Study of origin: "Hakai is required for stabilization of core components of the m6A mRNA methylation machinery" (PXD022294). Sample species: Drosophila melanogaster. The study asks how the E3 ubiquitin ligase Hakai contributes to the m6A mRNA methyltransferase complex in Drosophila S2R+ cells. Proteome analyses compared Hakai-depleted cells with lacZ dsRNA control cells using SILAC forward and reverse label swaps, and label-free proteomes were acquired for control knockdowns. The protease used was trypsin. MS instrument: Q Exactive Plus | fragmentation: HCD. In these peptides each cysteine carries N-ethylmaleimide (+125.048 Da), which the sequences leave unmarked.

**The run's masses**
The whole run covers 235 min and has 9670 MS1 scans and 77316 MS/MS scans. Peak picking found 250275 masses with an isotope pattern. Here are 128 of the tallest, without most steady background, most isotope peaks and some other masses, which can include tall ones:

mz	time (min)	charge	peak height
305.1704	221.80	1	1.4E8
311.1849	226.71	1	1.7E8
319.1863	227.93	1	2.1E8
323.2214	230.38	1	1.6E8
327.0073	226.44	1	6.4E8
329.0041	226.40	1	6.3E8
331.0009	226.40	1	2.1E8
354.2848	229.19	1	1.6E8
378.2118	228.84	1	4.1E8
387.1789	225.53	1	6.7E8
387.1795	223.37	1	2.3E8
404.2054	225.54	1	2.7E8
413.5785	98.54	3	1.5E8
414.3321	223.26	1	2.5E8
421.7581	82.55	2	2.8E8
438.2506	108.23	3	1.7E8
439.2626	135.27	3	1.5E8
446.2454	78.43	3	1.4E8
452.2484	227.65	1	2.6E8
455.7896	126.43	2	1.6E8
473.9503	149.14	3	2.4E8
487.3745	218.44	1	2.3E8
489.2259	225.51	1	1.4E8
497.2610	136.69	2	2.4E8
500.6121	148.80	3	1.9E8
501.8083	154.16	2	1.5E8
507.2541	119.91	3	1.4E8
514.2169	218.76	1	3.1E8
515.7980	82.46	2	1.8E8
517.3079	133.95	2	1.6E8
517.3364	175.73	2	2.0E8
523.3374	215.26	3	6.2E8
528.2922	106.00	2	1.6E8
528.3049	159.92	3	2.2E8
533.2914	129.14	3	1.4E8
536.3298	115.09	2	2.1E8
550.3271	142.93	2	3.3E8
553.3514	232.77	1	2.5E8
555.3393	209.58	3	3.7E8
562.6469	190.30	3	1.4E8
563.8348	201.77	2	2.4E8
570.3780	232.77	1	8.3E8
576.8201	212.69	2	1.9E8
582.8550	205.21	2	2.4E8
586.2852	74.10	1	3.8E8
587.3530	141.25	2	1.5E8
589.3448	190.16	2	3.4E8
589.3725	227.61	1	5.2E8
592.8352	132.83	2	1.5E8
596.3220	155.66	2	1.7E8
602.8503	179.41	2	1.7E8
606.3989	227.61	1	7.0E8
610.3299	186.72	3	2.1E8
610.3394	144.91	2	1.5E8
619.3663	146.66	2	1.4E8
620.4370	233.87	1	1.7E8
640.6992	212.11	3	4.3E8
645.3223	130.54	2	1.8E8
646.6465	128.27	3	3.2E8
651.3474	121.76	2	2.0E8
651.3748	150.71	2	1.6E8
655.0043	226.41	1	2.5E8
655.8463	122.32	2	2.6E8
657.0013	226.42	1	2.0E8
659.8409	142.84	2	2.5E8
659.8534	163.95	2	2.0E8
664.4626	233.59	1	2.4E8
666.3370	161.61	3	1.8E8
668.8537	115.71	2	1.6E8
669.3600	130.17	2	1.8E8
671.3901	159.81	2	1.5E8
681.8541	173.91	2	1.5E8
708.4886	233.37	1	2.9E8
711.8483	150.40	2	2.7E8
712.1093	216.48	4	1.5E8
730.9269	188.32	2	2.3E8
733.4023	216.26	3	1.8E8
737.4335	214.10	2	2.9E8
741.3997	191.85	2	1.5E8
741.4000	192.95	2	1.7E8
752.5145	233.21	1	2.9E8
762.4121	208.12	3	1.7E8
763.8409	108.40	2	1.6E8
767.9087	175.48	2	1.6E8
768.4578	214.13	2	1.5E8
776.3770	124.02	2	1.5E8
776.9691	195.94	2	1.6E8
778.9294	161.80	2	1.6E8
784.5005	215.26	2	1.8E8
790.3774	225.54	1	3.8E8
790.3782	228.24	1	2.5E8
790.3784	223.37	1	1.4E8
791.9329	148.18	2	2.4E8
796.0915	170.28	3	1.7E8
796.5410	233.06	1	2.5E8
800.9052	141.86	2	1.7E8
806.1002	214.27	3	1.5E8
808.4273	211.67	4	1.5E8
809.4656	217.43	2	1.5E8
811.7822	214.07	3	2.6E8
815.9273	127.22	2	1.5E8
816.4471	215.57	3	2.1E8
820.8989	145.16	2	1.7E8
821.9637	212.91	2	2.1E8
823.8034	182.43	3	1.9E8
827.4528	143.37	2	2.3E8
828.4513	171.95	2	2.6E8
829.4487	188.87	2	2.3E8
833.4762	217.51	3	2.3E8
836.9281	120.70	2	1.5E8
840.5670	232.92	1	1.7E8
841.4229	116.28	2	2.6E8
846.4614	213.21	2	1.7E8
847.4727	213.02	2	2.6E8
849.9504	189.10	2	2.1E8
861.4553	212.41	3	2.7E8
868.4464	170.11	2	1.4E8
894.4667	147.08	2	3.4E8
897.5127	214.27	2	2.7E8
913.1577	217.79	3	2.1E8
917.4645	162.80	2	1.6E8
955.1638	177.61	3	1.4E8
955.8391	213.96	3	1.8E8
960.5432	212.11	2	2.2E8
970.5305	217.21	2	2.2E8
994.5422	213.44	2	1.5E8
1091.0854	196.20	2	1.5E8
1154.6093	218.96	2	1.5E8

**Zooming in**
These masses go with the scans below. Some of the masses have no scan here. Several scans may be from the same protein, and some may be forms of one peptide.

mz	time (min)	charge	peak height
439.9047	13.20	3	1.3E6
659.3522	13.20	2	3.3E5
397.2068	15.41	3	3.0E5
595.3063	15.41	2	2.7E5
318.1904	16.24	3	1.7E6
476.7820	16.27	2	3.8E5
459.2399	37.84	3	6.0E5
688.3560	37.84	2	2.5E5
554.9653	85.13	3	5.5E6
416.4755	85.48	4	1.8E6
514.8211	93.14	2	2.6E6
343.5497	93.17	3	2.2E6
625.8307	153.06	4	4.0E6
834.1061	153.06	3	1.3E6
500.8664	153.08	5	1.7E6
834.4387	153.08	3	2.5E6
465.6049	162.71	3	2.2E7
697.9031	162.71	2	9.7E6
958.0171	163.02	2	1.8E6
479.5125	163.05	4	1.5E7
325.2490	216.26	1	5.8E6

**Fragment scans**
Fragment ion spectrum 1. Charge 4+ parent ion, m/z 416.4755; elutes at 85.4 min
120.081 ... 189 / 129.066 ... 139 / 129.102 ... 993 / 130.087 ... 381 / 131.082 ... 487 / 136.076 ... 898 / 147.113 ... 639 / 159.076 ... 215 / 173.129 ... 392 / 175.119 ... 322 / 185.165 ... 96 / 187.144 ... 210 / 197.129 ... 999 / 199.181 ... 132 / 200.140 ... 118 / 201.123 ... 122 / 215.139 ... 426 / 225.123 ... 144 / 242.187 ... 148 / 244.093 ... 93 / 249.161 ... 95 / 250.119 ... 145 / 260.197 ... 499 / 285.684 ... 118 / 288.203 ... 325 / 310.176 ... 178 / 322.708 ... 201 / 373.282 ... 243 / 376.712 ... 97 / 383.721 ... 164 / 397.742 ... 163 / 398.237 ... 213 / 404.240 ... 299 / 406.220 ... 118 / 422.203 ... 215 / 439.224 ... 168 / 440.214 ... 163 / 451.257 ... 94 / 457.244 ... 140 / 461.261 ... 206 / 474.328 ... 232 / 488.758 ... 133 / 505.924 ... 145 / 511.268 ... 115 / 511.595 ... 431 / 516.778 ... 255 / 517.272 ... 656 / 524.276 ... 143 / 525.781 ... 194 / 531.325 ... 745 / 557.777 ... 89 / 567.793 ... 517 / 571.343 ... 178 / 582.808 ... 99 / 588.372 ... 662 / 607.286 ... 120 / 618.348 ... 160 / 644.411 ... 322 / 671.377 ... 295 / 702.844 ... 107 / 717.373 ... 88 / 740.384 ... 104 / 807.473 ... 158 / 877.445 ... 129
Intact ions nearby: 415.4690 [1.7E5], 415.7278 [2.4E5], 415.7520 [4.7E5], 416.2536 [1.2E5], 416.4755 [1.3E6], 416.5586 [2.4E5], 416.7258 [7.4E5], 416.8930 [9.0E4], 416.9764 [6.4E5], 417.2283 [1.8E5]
Top hit: LKQENENYLDKLR
Estimated probability: 99%
Peak identities: Imm-Y (136.076), y1 (175.119), y3-NH3(2+) (200.140), b2 (242.187), y2 (288.203), y5(2+) (322.708), y6(2+) (404.240), y7(2+) (461.261), y8-H2O(2+) (516.778), y12(3+) (517.272), y8(2+) (525.781), y4 (531.325), b9-H2O(2+) (557.777), y9(2+) (582.808), y5 (644.411), y11-NH3(2+) (702.844), y6 (807.473)

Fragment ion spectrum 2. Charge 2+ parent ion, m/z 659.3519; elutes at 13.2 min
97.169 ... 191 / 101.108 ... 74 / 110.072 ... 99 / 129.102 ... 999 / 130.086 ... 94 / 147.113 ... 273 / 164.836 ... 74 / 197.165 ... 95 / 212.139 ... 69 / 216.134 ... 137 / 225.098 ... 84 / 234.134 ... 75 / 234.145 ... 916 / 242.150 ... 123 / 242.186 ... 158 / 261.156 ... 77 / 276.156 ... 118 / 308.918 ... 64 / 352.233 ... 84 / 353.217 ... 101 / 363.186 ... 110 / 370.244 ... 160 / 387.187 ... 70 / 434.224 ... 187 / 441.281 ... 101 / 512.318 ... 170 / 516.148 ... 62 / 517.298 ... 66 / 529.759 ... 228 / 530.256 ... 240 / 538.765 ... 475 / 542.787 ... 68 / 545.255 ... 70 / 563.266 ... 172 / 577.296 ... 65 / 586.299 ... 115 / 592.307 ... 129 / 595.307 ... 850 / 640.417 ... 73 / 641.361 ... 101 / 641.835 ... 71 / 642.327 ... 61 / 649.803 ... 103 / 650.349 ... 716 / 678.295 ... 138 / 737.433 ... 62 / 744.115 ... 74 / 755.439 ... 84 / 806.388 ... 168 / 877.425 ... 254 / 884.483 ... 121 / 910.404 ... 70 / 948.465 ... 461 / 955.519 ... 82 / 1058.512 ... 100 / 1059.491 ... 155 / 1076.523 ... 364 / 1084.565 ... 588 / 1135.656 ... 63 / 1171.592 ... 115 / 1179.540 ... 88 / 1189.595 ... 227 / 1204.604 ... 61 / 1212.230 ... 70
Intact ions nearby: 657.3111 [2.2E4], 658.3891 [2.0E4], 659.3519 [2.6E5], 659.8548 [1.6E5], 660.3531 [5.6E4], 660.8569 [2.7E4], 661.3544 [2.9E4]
Top hit: KLQAAKDEAESK
Estimated probability: 99%
Peak identities: a1 (101.108), y1-H2O (129.102), y1-NH3 (130.086), y1 (147.113), y2-H2O (216.134), y2 (234.145), int(LQ) (242.150), b2 (242.186), b3-H2O (352.233), b3-NH3 (353.217), y3 (363.186), b3 (370.244), y4 (434.224), b4 (441.281), b5 (512.318), y10-H2O(2+) (529.759), y10-NH3(2+) (530.256), y10(2+) (538.765), b10(2+) (542.787), y5-H2O (545.255), y5 (563.266), b11-H2O(2+) (577.296), b11(2+) (586.299), y11(2+) (595.307), b6 (640.417), precursor-H2O(2+) (650.349), y6 (678.295), b7-H2O (737.433), b7 (755.439), y7 (806.388), y8 (877.425), b8 (884.483), y9 (948.465), b9 (955.519), y10-H2O (1058.512), y10-NH3 (1059.491), y10 (1076.523), b10 (1084.565), b11 (1171.592), y11 (1189.595)

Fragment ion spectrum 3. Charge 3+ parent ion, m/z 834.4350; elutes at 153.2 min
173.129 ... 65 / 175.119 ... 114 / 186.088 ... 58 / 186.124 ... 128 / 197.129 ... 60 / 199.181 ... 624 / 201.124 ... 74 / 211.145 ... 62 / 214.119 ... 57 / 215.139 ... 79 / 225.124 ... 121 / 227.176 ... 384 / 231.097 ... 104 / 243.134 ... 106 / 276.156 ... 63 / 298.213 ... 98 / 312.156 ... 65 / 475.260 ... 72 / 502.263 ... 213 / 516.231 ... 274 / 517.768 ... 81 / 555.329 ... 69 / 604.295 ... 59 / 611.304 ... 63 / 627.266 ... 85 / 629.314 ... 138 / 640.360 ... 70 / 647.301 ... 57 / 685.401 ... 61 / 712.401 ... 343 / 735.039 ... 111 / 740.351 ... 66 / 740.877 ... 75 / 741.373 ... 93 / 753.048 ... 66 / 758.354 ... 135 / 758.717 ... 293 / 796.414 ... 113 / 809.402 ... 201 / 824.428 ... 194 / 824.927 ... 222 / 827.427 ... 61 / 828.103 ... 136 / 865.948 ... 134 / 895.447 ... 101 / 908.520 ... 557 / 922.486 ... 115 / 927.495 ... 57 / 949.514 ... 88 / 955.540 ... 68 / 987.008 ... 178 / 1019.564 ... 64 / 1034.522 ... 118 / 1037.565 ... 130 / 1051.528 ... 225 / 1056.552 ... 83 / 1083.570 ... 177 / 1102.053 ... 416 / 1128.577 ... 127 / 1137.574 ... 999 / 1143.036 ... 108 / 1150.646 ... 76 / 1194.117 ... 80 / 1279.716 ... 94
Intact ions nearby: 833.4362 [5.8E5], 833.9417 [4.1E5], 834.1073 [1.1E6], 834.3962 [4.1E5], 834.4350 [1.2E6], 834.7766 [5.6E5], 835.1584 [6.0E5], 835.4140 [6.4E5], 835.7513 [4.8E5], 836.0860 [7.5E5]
Top hit: LLATEELLHSLRNDYKAQEEK picked at isotope +1
Estimated probability: 90%
Peak identities: int(SL-CO) (173.129), a2 (199.181), int(SL) (201.124), int(EL-CO) (215.139), int(EL-H2O) (225.124), b2 (227.176), int(TE) (231.097), int(EL) (243.134), y2 (276.156), b3 (298.213), y4-NH3 (516.231), y5 (604.295), y18(3+) (735.039), y12(2+) (740.877), y12(2+) M+1 (741.373), y19(3+) (758.717), y20(3+) (796.414), y13(2+) (809.402), precursor-H2O(3+) (828.103), y14(2+) (865.948), y7 (895.447), y15(2+) (922.486), y16(2+) (987.008), y17(2+) (1051.528), y18(2+) (1102.053), y19-H2O(2+) (1128.577), y19(2+) (1137.574), y20(2+) (1194.117)

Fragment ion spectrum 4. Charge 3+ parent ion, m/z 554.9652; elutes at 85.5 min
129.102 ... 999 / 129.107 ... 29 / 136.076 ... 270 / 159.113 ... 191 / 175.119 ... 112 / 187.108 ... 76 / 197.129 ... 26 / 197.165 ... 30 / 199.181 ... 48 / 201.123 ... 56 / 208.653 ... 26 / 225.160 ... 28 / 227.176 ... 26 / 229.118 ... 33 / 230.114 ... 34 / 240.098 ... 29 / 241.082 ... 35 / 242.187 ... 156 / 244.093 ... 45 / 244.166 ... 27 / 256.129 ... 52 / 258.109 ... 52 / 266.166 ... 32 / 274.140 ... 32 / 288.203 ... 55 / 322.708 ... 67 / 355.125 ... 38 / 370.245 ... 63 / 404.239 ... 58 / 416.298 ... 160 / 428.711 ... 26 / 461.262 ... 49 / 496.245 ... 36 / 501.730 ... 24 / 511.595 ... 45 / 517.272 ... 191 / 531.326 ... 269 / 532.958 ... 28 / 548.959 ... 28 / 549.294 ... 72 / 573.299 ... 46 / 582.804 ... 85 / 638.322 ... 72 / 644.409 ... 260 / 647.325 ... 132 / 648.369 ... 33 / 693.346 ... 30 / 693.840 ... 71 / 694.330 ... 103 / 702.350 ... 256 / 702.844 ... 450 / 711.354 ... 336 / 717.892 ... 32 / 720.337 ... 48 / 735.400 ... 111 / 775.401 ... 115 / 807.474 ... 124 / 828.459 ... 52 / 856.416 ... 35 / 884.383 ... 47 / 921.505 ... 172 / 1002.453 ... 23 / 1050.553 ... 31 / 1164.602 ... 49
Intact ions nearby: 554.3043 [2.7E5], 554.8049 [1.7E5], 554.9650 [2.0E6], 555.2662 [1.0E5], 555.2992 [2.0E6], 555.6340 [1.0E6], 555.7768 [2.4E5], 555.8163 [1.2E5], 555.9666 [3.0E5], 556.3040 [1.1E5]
Same neutral mass as scan 1, in a different charge state and at about the same time. Shared peaks include scan 1's y2, y4, y5, y5(2+), y6, y6(2+), y7(2+) and y9(2+).
Top hit: LKQENENYLDKLR
Estimated probability: 99%
Peak identities: Imm-Y (136.076), y1 (175.119), int(LD-CO) (201.123), y3(2+) (208.653), b2-NH3 (225.160), int(LD) (229.118), int(QE-CO) (230.114), int(QE-H2O) (240.098), b2 (242.187), int(EN) (244.093), int(QE) (258.109), y4(2+) (266.166), y2 (288.203), y5(2+) (322.708), b3 (370.245), y6(2+) (404.239), y3 (416.298), b7(2+) (428.711), y7(2+) (461.262), b8-NH3(2+) (501.730), y8-NH3(2+) (517.272), y4 (531.326), precursor-H2O(3+) (548.959), precursor-NH3(3+) (549.294), y9(2+) (582.804), y10-H2O(2+) (638.322), y5 (644.409), y10(2+) (647.325), y11-H2O(2+) (702.350), y11-NH3(2+) (702.844), y11(2+) (711.354), y12(2+) (775.401), y6 (807.474), b7 (856.416), b8-NH3 (1002.453), y8 (1050.553), y9 (1164.602)

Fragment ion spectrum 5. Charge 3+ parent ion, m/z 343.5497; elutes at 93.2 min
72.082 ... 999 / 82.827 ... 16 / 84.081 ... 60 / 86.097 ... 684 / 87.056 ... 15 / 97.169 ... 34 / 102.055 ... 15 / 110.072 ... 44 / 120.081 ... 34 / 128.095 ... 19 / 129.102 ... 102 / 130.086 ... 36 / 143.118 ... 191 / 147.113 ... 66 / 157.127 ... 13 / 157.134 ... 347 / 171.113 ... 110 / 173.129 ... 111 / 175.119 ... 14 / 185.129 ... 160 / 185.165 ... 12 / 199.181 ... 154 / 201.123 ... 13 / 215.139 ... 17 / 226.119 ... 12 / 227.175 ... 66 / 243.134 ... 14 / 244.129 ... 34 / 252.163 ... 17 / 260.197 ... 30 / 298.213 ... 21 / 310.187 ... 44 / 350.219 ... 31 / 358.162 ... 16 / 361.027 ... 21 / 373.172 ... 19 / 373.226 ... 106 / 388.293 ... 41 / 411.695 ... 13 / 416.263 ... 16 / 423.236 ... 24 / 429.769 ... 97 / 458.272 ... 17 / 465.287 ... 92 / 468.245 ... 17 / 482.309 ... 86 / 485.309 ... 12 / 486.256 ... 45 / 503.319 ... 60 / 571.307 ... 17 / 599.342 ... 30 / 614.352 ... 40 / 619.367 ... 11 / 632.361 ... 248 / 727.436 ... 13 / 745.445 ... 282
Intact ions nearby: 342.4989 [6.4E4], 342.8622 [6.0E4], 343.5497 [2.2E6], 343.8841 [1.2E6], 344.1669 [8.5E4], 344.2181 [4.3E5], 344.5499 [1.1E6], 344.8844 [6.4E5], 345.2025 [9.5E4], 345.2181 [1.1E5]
Top hit: VALLEDKLK
Estimated probability: 99%
Peak identities: Imm-V (72.082), Imm-K-NH3 (84.081), Imm-L/I (86.097), Imm-E (102.055), y1-H2O (129.102), y1-NH3 (130.086), a2 (143.118), y1 (147.113), int(AL-CO) (157.134), b2 (171.113), int(AL) (185.129), int(LL-CO) (199.181), int(LE-CO) (215.139), int(LL) (227.175), int(LE) (243.134), int(DK) (244.129), y4(2+) (252.163), y2 (260.197), int(ALL) (298.213), int(LED) (358.162), int(EDK) (373.172), y6(2+) (373.226), y3 (388.293), y7(2+) (429.769), y8(2+) (465.287), y4-H2O (485.309), int(LEDK) (486.256), y4 (503.319), y5-H2O (614.352), y5 (632.361), y6-H2O (727.436), y6 (745.445)

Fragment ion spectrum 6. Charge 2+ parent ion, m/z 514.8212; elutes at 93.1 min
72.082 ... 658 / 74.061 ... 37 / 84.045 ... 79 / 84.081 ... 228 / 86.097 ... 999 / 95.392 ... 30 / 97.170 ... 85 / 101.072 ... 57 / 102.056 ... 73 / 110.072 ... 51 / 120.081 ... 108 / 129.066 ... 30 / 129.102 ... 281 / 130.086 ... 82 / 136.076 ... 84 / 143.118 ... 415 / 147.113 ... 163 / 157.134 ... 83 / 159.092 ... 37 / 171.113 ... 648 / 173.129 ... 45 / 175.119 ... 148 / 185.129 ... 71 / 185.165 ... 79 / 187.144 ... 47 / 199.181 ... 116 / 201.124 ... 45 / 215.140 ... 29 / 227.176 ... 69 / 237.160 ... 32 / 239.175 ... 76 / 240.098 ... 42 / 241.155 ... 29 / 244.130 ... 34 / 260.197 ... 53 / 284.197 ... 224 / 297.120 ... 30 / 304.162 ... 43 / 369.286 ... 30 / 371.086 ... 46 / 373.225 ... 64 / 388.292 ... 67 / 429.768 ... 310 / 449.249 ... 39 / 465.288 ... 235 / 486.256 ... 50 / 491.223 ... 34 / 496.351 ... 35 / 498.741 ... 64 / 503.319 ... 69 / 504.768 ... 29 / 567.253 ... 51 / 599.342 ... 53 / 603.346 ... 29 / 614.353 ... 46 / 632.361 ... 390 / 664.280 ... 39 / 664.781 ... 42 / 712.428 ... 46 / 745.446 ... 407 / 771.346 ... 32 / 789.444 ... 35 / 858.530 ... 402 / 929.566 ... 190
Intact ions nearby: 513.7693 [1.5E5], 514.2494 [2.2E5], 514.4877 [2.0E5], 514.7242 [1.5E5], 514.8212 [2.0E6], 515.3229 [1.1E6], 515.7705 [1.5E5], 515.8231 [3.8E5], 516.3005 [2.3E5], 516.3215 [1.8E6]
Same neutral mass as scan 5, in a different charge state and at about the same time. Shared peaks include that scan's y2, y3, y4, y5, y6, y6(2+), y7(2+) and y8(2+).
Top hit: VALLEDKLK
Estimated probability: 99%
Peak identities: Imm-V (72.082), Imm-E-H2O (84.045), Imm-K-NH3 (84.081), Imm-L/I (86.097), Imm-E (102.056), y1-H2O (129.102), y1-NH3 (130.086), a2 (143.118), y1 (147.113), int(AL-CO) (157.134), b2 (171.113), int(AL) (185.129), int(LL-CO) (199.181), int(LL) (227.176), int(DK) (244.130), y2 (260.197), b3 (284.197), y6(2+) (373.225), y3 (388.292), y7(2+) (429.768), y8(2+) (465.288), int(LEDK) (486.256), y4 (503.319), y5-H2O (614.353), y5 (632.361), y6 (745.446), y7 (858.530), y8 (929.566)

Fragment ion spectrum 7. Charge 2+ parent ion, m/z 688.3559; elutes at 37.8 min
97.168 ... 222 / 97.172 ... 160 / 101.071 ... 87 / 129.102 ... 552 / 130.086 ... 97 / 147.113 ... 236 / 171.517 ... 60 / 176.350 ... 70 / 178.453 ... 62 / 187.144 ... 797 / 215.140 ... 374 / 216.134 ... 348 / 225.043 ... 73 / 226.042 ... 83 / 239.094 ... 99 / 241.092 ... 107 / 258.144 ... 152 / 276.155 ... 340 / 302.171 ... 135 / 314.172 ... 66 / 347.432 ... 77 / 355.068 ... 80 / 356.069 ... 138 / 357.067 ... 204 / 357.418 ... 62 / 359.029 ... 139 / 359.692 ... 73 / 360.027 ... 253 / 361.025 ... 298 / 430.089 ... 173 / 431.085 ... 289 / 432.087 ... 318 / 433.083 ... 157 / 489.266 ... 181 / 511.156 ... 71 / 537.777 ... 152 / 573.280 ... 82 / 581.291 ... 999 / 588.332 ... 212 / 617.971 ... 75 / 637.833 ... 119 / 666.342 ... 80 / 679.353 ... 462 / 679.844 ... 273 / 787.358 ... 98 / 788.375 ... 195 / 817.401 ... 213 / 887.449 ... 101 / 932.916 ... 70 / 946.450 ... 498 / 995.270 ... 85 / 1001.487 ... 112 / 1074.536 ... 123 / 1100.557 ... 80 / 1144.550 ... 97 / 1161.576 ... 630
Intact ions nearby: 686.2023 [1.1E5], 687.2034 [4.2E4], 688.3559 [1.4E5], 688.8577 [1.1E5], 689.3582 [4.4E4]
Top hit: TLSKENDVNVEK
Estimated probability: 99%
Peak identities: y1-H2O (129.102), y1-NH3 (130.086), y1 (147.113), a2 (187.144), b2 (215.140), int(SK) (216.134), y2-H2O (258.144), y2 (276.155), b3 (302.171), y4 (489.266), y9(2+) (537.777), y10(2+) (581.291), y5 (588.332), y11(2+) (637.833), precursor-H2O(2+) (679.353), precursor-NH3(2+) (679.844), b7 (788.375), y7 (817.401), b8 (887.449), y8 (946.450), b9 (1001.487), y9 (1074.536), b10 (1100.557), y10-NH3 (1144.550), y10 (1161.576)

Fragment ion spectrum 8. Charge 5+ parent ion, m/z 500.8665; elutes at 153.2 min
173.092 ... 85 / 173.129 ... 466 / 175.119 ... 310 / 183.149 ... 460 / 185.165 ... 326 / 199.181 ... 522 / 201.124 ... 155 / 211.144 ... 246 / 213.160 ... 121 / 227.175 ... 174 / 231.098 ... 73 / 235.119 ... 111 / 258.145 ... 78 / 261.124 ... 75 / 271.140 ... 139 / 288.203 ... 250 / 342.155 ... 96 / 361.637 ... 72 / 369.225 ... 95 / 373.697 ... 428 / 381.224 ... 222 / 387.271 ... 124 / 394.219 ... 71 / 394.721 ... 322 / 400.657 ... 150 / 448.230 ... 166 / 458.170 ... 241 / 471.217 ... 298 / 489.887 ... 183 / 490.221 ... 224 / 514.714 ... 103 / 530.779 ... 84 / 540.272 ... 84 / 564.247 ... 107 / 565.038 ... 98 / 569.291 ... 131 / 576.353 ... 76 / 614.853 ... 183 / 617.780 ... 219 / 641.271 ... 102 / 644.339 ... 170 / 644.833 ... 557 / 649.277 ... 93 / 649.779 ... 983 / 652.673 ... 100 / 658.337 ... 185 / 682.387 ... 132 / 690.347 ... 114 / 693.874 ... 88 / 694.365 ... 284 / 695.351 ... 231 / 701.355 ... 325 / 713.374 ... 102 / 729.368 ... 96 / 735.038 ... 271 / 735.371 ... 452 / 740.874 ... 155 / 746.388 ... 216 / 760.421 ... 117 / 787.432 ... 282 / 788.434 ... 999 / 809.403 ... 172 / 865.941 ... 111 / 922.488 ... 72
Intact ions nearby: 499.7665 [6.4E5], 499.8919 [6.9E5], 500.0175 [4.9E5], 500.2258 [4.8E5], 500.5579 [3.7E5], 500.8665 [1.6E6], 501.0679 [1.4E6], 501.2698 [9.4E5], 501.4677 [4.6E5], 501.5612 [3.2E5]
Top hit: LLATEELLHSLRNDYKAQEEK
Estimated probability: 90%
Peak identities: a2 (199.181), b2 (227.175), y2-H2O (258.145), y7(2+) (448.230), y16(3+) (658.337), y17(3+) (701.355), y18(3+) (735.038), y18(3+) M+1 (735.371), y12(2+) (740.874), y13(2+) (809.403), y14(2+) (865.941), y15(2+) (922.488)

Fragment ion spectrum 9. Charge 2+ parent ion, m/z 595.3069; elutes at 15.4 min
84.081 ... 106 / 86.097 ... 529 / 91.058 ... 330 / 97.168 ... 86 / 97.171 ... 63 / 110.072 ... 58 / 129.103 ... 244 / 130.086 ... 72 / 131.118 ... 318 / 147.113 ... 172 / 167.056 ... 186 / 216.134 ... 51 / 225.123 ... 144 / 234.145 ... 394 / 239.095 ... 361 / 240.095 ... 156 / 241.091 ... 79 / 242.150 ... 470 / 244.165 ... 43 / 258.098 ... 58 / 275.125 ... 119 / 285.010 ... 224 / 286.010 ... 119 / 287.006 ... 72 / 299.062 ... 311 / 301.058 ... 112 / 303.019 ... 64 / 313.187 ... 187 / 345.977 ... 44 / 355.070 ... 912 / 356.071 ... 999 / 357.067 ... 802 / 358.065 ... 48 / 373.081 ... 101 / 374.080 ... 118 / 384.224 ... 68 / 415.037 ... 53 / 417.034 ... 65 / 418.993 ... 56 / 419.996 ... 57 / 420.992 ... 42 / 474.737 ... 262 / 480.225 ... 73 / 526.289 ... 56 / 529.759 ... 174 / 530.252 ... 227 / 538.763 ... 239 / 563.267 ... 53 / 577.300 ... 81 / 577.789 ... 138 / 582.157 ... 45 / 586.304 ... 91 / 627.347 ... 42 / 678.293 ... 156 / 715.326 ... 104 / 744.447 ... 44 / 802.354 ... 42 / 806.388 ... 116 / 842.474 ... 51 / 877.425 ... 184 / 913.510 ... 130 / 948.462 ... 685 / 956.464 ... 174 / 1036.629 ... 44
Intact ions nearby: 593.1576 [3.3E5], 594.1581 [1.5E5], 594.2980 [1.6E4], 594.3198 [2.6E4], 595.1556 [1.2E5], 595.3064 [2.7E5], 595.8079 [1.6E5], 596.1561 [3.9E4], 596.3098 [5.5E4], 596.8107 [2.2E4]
Relative to scan 2, the neutral mass is about 128.09 Da lighter. The peaks in common include scan 2's y1, y2, y5, y6, y7, y8, y9 and y10(2+). Shifted by that mass: that scan's b3 to 242.150 (b2 here), b4 to 313.187 (b3 here), b5 to 384.224 (b4 here), b7 to 627.347 (b6 here), b10 to 956.464 (b9 here).
Top hit: LQAAKDEAESK
Estimated probability: 99%
Peak identities: Imm-K-NH3 (84.081), Imm-L/I (86.097), y1-H2O (129.103), y1-NH3 (130.086), y1 (147.113), y2-H2O (216.134), b2-NH3 (225.123), y2 (234.145), b2 (242.150), b3 (313.187), b4 (384.224), y9(2+) (474.737), y10-H2O(2+) (529.759), y10-NH3(2+) (530.252), y10(2+) (538.763), y5 (563.267), precursor-H2O(2+) (586.304), b6 (627.347), y6 (678.293), y7 (806.388), y8 (877.425), y9 (948.462), b9 (956.464)

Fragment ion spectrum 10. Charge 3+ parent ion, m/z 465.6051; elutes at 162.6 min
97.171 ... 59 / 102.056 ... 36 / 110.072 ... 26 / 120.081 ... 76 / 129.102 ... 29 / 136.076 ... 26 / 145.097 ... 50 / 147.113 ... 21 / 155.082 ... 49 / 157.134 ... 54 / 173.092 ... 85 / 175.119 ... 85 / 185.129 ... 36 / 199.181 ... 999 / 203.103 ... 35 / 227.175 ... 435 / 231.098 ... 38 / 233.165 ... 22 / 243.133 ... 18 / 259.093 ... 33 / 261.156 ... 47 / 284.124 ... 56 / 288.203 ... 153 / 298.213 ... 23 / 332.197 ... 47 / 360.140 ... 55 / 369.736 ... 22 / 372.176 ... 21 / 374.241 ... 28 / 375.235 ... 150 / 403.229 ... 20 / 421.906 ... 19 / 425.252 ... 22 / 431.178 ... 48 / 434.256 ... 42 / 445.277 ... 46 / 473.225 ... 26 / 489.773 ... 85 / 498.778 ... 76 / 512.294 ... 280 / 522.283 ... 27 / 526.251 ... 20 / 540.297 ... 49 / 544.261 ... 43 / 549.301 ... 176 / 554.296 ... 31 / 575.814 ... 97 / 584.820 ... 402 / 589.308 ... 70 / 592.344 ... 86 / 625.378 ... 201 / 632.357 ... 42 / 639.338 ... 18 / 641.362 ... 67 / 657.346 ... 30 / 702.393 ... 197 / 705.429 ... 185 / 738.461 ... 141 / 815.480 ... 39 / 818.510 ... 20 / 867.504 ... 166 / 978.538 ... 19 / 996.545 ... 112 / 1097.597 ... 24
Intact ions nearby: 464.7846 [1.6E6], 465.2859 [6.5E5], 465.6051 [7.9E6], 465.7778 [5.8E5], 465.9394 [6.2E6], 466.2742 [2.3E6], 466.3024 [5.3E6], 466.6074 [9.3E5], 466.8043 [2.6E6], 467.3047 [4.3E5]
Top hit: LLATEELLHSLR
Estimated probability: 99%
Peak identities: Imm-E (102.056), Imm-H (110.072), int(AT-CO) (145.097), int(AT-H2O) (155.082), int(LA-CO) (157.134), int(AT) (173.092), y1 (175.119), int(LA) (185.129), a2 (199.181), int(TE-CO) (203.103), b2 (227.175), int(TE) (231.098), int(EL) (243.133), int(EE) (259.093), y2 (288.203), b3 (298.213), int(TEE) (360.140), y6(2+) (369.736), int(EEL) (372.176), y3 (375.235), y7-H2O(2+) (425.252), int(ATEE) (431.178), y7(2+) (434.256), int(TEEL) (473.225), y8-H2O(2+) (489.773), y8(2+) (498.778), y4 (512.294), y9-H2O(2+) (540.297), y9(2+) (549.301), y10-H2O(2+) (575.814), y10(2+) (584.820), y5 (625.378), y11-H2O(2+) (632.357), b6-H2O (639.338), y11(2+) (641.362), b6 (657.346), y6 (738.461), y7 (867.504), y8-H2O (978.538), y8 (996.545), y9 (1097.597)
Likely also present: IIIWDIR, charge 2, m/z 464.78; its peaks: y3 (403.229), y4 (589.308), y5 (702.393), y6 (815.480)

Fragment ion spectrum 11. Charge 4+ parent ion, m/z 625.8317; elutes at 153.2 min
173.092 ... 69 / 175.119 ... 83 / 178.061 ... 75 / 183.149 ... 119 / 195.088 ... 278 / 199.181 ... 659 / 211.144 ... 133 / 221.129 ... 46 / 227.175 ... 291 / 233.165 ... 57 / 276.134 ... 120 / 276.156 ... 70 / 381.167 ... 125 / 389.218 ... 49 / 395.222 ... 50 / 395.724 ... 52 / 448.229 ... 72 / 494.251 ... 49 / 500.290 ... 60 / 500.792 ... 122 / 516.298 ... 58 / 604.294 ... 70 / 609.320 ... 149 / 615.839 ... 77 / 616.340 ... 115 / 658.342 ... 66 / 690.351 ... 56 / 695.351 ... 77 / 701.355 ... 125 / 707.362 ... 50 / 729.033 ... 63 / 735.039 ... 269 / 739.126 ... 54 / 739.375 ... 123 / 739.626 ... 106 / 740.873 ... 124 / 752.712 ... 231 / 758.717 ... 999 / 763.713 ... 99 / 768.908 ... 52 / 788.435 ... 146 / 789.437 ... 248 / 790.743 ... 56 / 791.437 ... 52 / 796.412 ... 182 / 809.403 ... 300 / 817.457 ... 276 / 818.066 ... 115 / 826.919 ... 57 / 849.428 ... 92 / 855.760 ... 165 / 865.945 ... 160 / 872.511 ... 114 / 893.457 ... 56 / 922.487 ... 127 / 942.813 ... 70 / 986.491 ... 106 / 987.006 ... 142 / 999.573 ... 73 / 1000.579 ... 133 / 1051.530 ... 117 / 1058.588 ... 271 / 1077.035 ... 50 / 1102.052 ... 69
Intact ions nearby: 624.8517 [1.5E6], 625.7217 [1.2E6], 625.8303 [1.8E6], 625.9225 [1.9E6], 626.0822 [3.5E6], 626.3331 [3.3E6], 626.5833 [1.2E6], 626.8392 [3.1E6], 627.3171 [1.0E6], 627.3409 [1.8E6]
The same neutral mass as scan 8, in a different charge state and at about the same time. Shared peaks include that scan's y7(2+), y12(2+), y13(2+), y14(2+), y15(2+), y16(3+), y17(3+) and y18(3+).
Top hit: LLATEELLHSLRNDYKAQEEK
Estimated probability: 99%
Peak identities: int(AT) (173.092), a2 (199.181), b2 (227.175), y2 (276.156), y7(2+) (448.229), y12(3+) (494.251), y5 (604.294), y16(3+) (658.342), y17(3+) (701.355), y18(3+) (735.039), y12(2+) (740.873), y19(3+) (758.717), y20(3+) (796.412), y13(2+) (809.403), y14(2+) (865.945), y15(2+) (922.487), y16(2+) (987.006), y17(2+) (1051.530), y18(2+) (1102.052)

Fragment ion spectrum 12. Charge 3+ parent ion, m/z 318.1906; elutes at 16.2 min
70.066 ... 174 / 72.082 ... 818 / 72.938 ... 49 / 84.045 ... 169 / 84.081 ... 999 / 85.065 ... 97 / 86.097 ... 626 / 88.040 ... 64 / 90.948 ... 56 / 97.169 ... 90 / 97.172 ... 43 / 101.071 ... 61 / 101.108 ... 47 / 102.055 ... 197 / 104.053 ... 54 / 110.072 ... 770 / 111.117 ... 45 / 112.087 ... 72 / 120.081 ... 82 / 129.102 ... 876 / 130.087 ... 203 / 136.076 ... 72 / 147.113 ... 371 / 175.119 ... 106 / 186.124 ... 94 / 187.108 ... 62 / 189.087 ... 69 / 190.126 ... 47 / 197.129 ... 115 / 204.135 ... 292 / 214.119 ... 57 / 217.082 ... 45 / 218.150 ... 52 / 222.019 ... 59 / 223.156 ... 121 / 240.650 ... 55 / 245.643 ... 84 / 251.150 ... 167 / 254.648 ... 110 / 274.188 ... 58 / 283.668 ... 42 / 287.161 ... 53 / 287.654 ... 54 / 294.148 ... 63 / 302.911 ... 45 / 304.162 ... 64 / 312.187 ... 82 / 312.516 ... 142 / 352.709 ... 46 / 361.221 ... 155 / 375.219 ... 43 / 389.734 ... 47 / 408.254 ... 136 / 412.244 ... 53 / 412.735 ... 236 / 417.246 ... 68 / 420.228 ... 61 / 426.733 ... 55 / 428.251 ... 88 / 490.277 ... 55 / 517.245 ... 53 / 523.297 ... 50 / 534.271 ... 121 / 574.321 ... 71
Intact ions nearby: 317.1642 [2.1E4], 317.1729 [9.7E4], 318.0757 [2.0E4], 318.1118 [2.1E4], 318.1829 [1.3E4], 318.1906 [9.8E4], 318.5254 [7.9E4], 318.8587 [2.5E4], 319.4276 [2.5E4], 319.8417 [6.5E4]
Top hit: HLKEQLGK
Estimated probability: 99%
Peak identities: Imm-E-H2O (84.045), Imm-K-NH3 (84.081), Imm-L/I (86.097), Imm-Q (101.071), Imm-K (101.108), Imm-E (102.055), Imm-H (110.072), y1-H2O (129.102), y1-NH3 (130.087), y1 (147.113), y2-H2O (186.124), y2-NH3 (187.108), b3(2+) (190.126), y2 (204.135), a2 (223.156), b4-H2O(2+) (245.643), b2 (251.150), b4(2+) (254.648), precursor-H2O(3+) (312.187), precursor-NH3(3+) (312.516), b6(2+) (375.219), y7(2+) (408.254), y4-NH3 (428.251), b4-H2O (490.277), y5 (574.321)

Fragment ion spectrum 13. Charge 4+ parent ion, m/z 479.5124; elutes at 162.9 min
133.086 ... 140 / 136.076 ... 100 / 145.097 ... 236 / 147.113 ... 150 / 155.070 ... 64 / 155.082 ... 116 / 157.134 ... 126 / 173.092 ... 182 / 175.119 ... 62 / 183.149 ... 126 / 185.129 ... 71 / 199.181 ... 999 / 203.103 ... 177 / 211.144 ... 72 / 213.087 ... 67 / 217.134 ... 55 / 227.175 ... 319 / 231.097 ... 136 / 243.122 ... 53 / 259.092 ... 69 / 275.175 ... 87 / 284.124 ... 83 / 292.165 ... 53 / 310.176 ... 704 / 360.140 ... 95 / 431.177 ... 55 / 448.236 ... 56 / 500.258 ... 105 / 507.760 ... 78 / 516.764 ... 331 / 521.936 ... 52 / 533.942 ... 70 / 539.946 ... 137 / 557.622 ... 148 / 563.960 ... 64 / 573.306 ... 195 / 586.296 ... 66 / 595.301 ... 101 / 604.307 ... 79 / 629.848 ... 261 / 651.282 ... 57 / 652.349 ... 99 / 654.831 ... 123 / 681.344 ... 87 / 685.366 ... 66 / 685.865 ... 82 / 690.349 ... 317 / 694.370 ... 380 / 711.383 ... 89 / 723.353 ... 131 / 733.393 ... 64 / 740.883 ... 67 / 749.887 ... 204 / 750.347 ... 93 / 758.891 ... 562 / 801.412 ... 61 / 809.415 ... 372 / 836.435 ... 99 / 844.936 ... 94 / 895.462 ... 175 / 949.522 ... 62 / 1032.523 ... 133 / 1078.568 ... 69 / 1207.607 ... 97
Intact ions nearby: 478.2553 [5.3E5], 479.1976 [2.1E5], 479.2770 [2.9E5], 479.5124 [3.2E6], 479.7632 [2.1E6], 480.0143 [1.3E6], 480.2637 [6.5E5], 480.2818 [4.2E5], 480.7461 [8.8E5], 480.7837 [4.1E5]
Against scan 10, the neutral mass is about 520.23 Da heavier. Recurring here: scan 10's b2. Moved by the same mass, divided by the ion's charge: that scan's y3 to 895.462 (y7 here), y4 to 1032.523 (y8 here), y6(2+) to 629.848 (y10(2+) here), y7(2+) to 694.370 (y11(2+) here), y8(2+) to 758.891 (y12(2+) here).
Top hit: LLATEELLHSLRNDYK
Estimated probability: 99%
Peak identities: Imm-Y (136.076), int(AT-CO) (145.097), y1 (147.113), int(AT-H2O) (155.082), int(LA-CO) (157.134), int(AT) (173.092), int(LA) (185.129), a2 (199.181), int(TE-CO) (203.103), int(TE-H2O) (213.087), b2 (227.175), int(TE) (231.097), int(EE) (259.092), y2-H2O (292.165), y2 (310.176), int(TEE) (360.140), int(ATEE) (431.177), y7(2+) (448.236), y8-H2O(2+) (507.760), y8(2+) (516.764), y13(3+) (539.946), y9(2+) (573.306), y10(2+) (629.848), y11-H2O(2+) (685.366), y11-H2O(2+) M+1 (685.865), y11(2+) (694.370), y12-H2O(2+) (749.887), y12(2+) (758.891), y13(2+) (809.415), y14(2+) (844.936), y7 (895.462), y8 (1032.523)

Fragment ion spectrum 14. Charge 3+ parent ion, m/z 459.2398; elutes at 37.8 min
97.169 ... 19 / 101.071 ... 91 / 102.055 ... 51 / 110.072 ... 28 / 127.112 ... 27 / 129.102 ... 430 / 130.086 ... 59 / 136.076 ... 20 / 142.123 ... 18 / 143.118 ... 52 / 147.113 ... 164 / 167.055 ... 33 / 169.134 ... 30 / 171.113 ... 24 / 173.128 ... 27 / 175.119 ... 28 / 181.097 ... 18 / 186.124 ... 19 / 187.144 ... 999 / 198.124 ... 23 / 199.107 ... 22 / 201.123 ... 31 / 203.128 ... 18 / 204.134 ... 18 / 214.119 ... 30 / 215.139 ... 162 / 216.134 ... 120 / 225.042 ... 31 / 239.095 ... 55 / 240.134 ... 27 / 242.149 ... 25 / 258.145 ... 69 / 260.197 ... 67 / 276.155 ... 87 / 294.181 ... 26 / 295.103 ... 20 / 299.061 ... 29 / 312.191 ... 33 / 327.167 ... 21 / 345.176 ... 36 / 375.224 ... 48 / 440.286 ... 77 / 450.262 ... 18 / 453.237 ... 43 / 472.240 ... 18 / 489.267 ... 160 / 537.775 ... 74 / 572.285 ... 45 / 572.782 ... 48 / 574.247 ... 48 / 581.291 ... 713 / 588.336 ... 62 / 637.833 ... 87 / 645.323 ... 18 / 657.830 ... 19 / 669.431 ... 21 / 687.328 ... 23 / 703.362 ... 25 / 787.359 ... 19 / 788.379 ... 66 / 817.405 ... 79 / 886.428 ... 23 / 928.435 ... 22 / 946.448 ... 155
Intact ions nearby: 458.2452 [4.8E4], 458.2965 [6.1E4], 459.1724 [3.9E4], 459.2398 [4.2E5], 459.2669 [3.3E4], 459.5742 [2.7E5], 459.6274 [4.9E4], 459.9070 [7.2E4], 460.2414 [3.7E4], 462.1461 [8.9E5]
The same neutral mass as scan 7, in a different charge state and at about the same time. Recurring here: scan 7's y2, y4, y5, y7, y8, y9(2+), y10(2+) and y11(2+).
Top hit: TLSKENDVNVEK
Estimated probability: 99%
Peak identities: Imm-E (102.055), y1-H2O (129.102), y1-NH3 (130.086), y1 (147.113), int(LS-CO) (173.128), int(VN-CO) (186.124), a2 (187.144), int(SK-H2O) (198.124), int(LS) (201.123), int(VN) (214.119), b2 (215.139), int(SK) (216.134), y2-H2O (258.145), y2 (276.155), int(SKE-H2O) (327.167), int(SKE) (345.176), y3 (375.224), precursor-H2O(3+) (453.237), y4-NH3 (472.240), y4 (489.267), y9(2+) (537.775), y10-H2O(2+) (572.285), y10-NH3(2+) (572.782), y10(2+) (581.291), y5 (588.336), y11(2+) (637.833), y6 (703.362), b7 (788.379), y7 (817.405), y8-H2O (928.435), y8 (946.448)

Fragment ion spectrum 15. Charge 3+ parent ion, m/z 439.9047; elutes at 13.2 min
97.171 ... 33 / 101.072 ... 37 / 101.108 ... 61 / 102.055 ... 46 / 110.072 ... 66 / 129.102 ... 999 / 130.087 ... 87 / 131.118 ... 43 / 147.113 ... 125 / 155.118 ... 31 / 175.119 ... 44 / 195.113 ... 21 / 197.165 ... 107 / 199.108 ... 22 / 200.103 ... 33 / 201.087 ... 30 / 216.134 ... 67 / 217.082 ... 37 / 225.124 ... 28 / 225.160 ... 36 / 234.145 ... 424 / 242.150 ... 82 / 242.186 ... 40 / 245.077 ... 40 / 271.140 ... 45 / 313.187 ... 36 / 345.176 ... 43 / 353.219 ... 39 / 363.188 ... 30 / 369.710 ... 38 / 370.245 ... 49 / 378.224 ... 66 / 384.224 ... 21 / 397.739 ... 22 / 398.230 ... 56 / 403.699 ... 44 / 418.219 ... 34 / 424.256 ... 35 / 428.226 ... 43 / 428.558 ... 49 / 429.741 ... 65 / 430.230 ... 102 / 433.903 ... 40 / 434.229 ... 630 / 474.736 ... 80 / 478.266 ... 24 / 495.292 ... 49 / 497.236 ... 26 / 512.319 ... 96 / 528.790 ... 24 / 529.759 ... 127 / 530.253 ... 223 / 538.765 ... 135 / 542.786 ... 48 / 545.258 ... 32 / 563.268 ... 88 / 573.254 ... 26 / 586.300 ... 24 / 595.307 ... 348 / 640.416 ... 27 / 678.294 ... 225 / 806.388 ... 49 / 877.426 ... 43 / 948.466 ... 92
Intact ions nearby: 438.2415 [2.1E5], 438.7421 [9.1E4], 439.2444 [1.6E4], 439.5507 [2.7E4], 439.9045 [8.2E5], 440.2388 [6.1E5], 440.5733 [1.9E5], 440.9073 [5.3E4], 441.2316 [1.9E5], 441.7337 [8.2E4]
The same neutral mass as scan 2, at another charge and at about the same time. The peaks in common include that scan's y4, y5, y6, y7, y8, y9, y10(2+) and y11(2+).
Top hit: KLQAAKDEAESK
Estimated probability: 99%
Peak identities: Imm-Q (101.072), a1 (101.108), Imm-E (102.055), y1-H2O (129.102), y1-NH3 (130.087), y1 (147.113), int(QA) (200.103), int(EA) (201.087), y2-H2O (216.134), int(ES) (217.082), b2-NH3 (225.160), y2 (234.145), int(LQ) (242.150), b2 (242.186), int(DE) (245.077), int(QAA) (271.140), int(LQA) (313.187), y3-H2O (345.176), b3-NH3 (353.219), y3 (363.188), b7-NH3(2+) (369.710), b3 (370.245), b7(2+) (378.224), int(LQAA) (384.224), y7(2+) (403.699), b4-NH3 (424.256), precursor-H2O(3+) (433.903), y4 (434.229), y9(2+) (474.736), b9(2+) (478.266), b5-NH3 (495.292), b5 (512.319), y10-H2O(2+) (529.759), y10-NH3(2+) (530.253), y10(2+) (538.765), b10(2+) (542.786), y5-H2O (545.258), y5 (563.268), b11(2+) (586.300), y11(2+) (595.307), b6 (640.416), y6 (678.294), y7 (806.388), y8 (877.426), y9 (948.466)

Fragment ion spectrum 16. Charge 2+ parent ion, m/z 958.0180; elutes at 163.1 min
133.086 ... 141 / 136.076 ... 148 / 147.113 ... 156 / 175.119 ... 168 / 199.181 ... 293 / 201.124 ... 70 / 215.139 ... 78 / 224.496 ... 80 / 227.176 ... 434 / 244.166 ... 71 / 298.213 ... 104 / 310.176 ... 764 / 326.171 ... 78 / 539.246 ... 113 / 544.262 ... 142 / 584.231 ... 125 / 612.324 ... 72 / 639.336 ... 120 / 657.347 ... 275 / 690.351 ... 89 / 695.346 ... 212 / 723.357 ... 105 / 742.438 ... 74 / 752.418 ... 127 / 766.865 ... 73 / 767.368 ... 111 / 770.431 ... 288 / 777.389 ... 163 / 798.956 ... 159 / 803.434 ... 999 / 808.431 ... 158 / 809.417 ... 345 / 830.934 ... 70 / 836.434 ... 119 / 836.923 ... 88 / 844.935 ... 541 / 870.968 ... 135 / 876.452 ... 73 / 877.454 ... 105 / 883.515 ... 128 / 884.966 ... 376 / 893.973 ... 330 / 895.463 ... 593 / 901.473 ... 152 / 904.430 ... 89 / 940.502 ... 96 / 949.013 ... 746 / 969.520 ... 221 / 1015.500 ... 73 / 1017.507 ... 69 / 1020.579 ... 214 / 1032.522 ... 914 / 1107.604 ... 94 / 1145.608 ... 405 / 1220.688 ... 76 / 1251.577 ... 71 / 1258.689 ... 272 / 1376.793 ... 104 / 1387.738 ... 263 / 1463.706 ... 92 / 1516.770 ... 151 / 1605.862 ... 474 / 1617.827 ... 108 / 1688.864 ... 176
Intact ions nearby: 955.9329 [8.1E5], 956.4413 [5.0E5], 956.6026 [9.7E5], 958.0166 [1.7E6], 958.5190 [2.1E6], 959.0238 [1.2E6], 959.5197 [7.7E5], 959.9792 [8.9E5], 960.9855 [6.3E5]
Same neutral mass as scan 13, in a different charge state and at about the same time. Recurring here: scan 13's b2, y1, y2, y7, y8, y13(2+) and y14(2+).
Top hit: LLATEELLHSLRNDYK
Estimated probability: 99%
Peak identities: Imm-Y (136.076), y1 (147.113), a2 (199.181), int(SL) (201.124), b2 (227.176), b3 (298.213), y2 (310.176), y4 (539.246), b6-H2O (639.336), b6 (657.347), y5 (695.346), a7 (742.438), b7-H2O (752.418), b7 (770.431), b14(2+) (803.434), y6 (808.431), y13(2+) (809.417), y14(2+) (844.935), b15-NH3(2+) (876.452), y7-H2O (877.454), b8 (883.515), b15(2+) (884.966), y7 (895.463), y15(2+) (901.473), precursor-H2O(2+) (949.013), y8-NH3 (1015.500), b9 (1020.579), y8 (1032.522), b10 (1107.604), y9 (1145.608), b11 (1220.688), y10 (1258.689), b12 (1376.793), y11 (1387.738), y12 (1516.770), b14 (1605.862), y13 (1617.827), y14 (1688.864)

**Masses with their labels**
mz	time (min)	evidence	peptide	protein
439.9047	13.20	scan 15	KLQAAKDEAESK	Golgin245
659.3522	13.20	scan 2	KLQAAKDEAESK	Golgin245
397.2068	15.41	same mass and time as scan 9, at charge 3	LQAAKDEAESK	Golgin245
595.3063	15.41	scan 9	LQAAKDEAESK	Golgin245
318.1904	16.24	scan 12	HLKEQLGK	Golgin245
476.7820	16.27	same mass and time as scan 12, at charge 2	HLKEQLGK	Golgin245
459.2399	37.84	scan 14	TLSKENDVNVEK	Golgin245
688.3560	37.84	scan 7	TLSKENDVNVEK	Golgin245
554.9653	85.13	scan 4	LKQENENYLDKLR	Golgin245
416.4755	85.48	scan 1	LKQENENYLDKLR	Golgin245
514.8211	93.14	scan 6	VALLEDKLK	Golgin245
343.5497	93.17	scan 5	VALLEDKLK	Golgin245
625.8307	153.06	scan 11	LLATEELLHSLRNDYKAQEEK	Golgin245
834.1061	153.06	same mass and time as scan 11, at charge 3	LLATEELLHSLRNDYKAQEEK	Golgin245
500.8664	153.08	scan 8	LLATEELLHSLRNDYKAQEEK	Golgin245
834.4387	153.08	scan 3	LLATEELLHSLRNDYKAQEEK picked at isotope +1	Golgin245
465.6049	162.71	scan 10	LLATEELLHSLR	Golgin245
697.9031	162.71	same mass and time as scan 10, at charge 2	LLATEELLHSLR	Golgin245
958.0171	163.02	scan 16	LLATEELLHSLRNDYK	Golgin245
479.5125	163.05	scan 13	LLATEELLHSLRNDYK	Golgin245
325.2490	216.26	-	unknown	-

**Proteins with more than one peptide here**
- Scans 1, 2, 3, 4, 5, 6, 7, 8, 9, 10, 11, 12, 13, 14, 15 and 16: 9 peptides of SD05887p (Golgin245, Q8T8Q5). These scans cover residues 472-492 and 511-564 of its 1489 residues.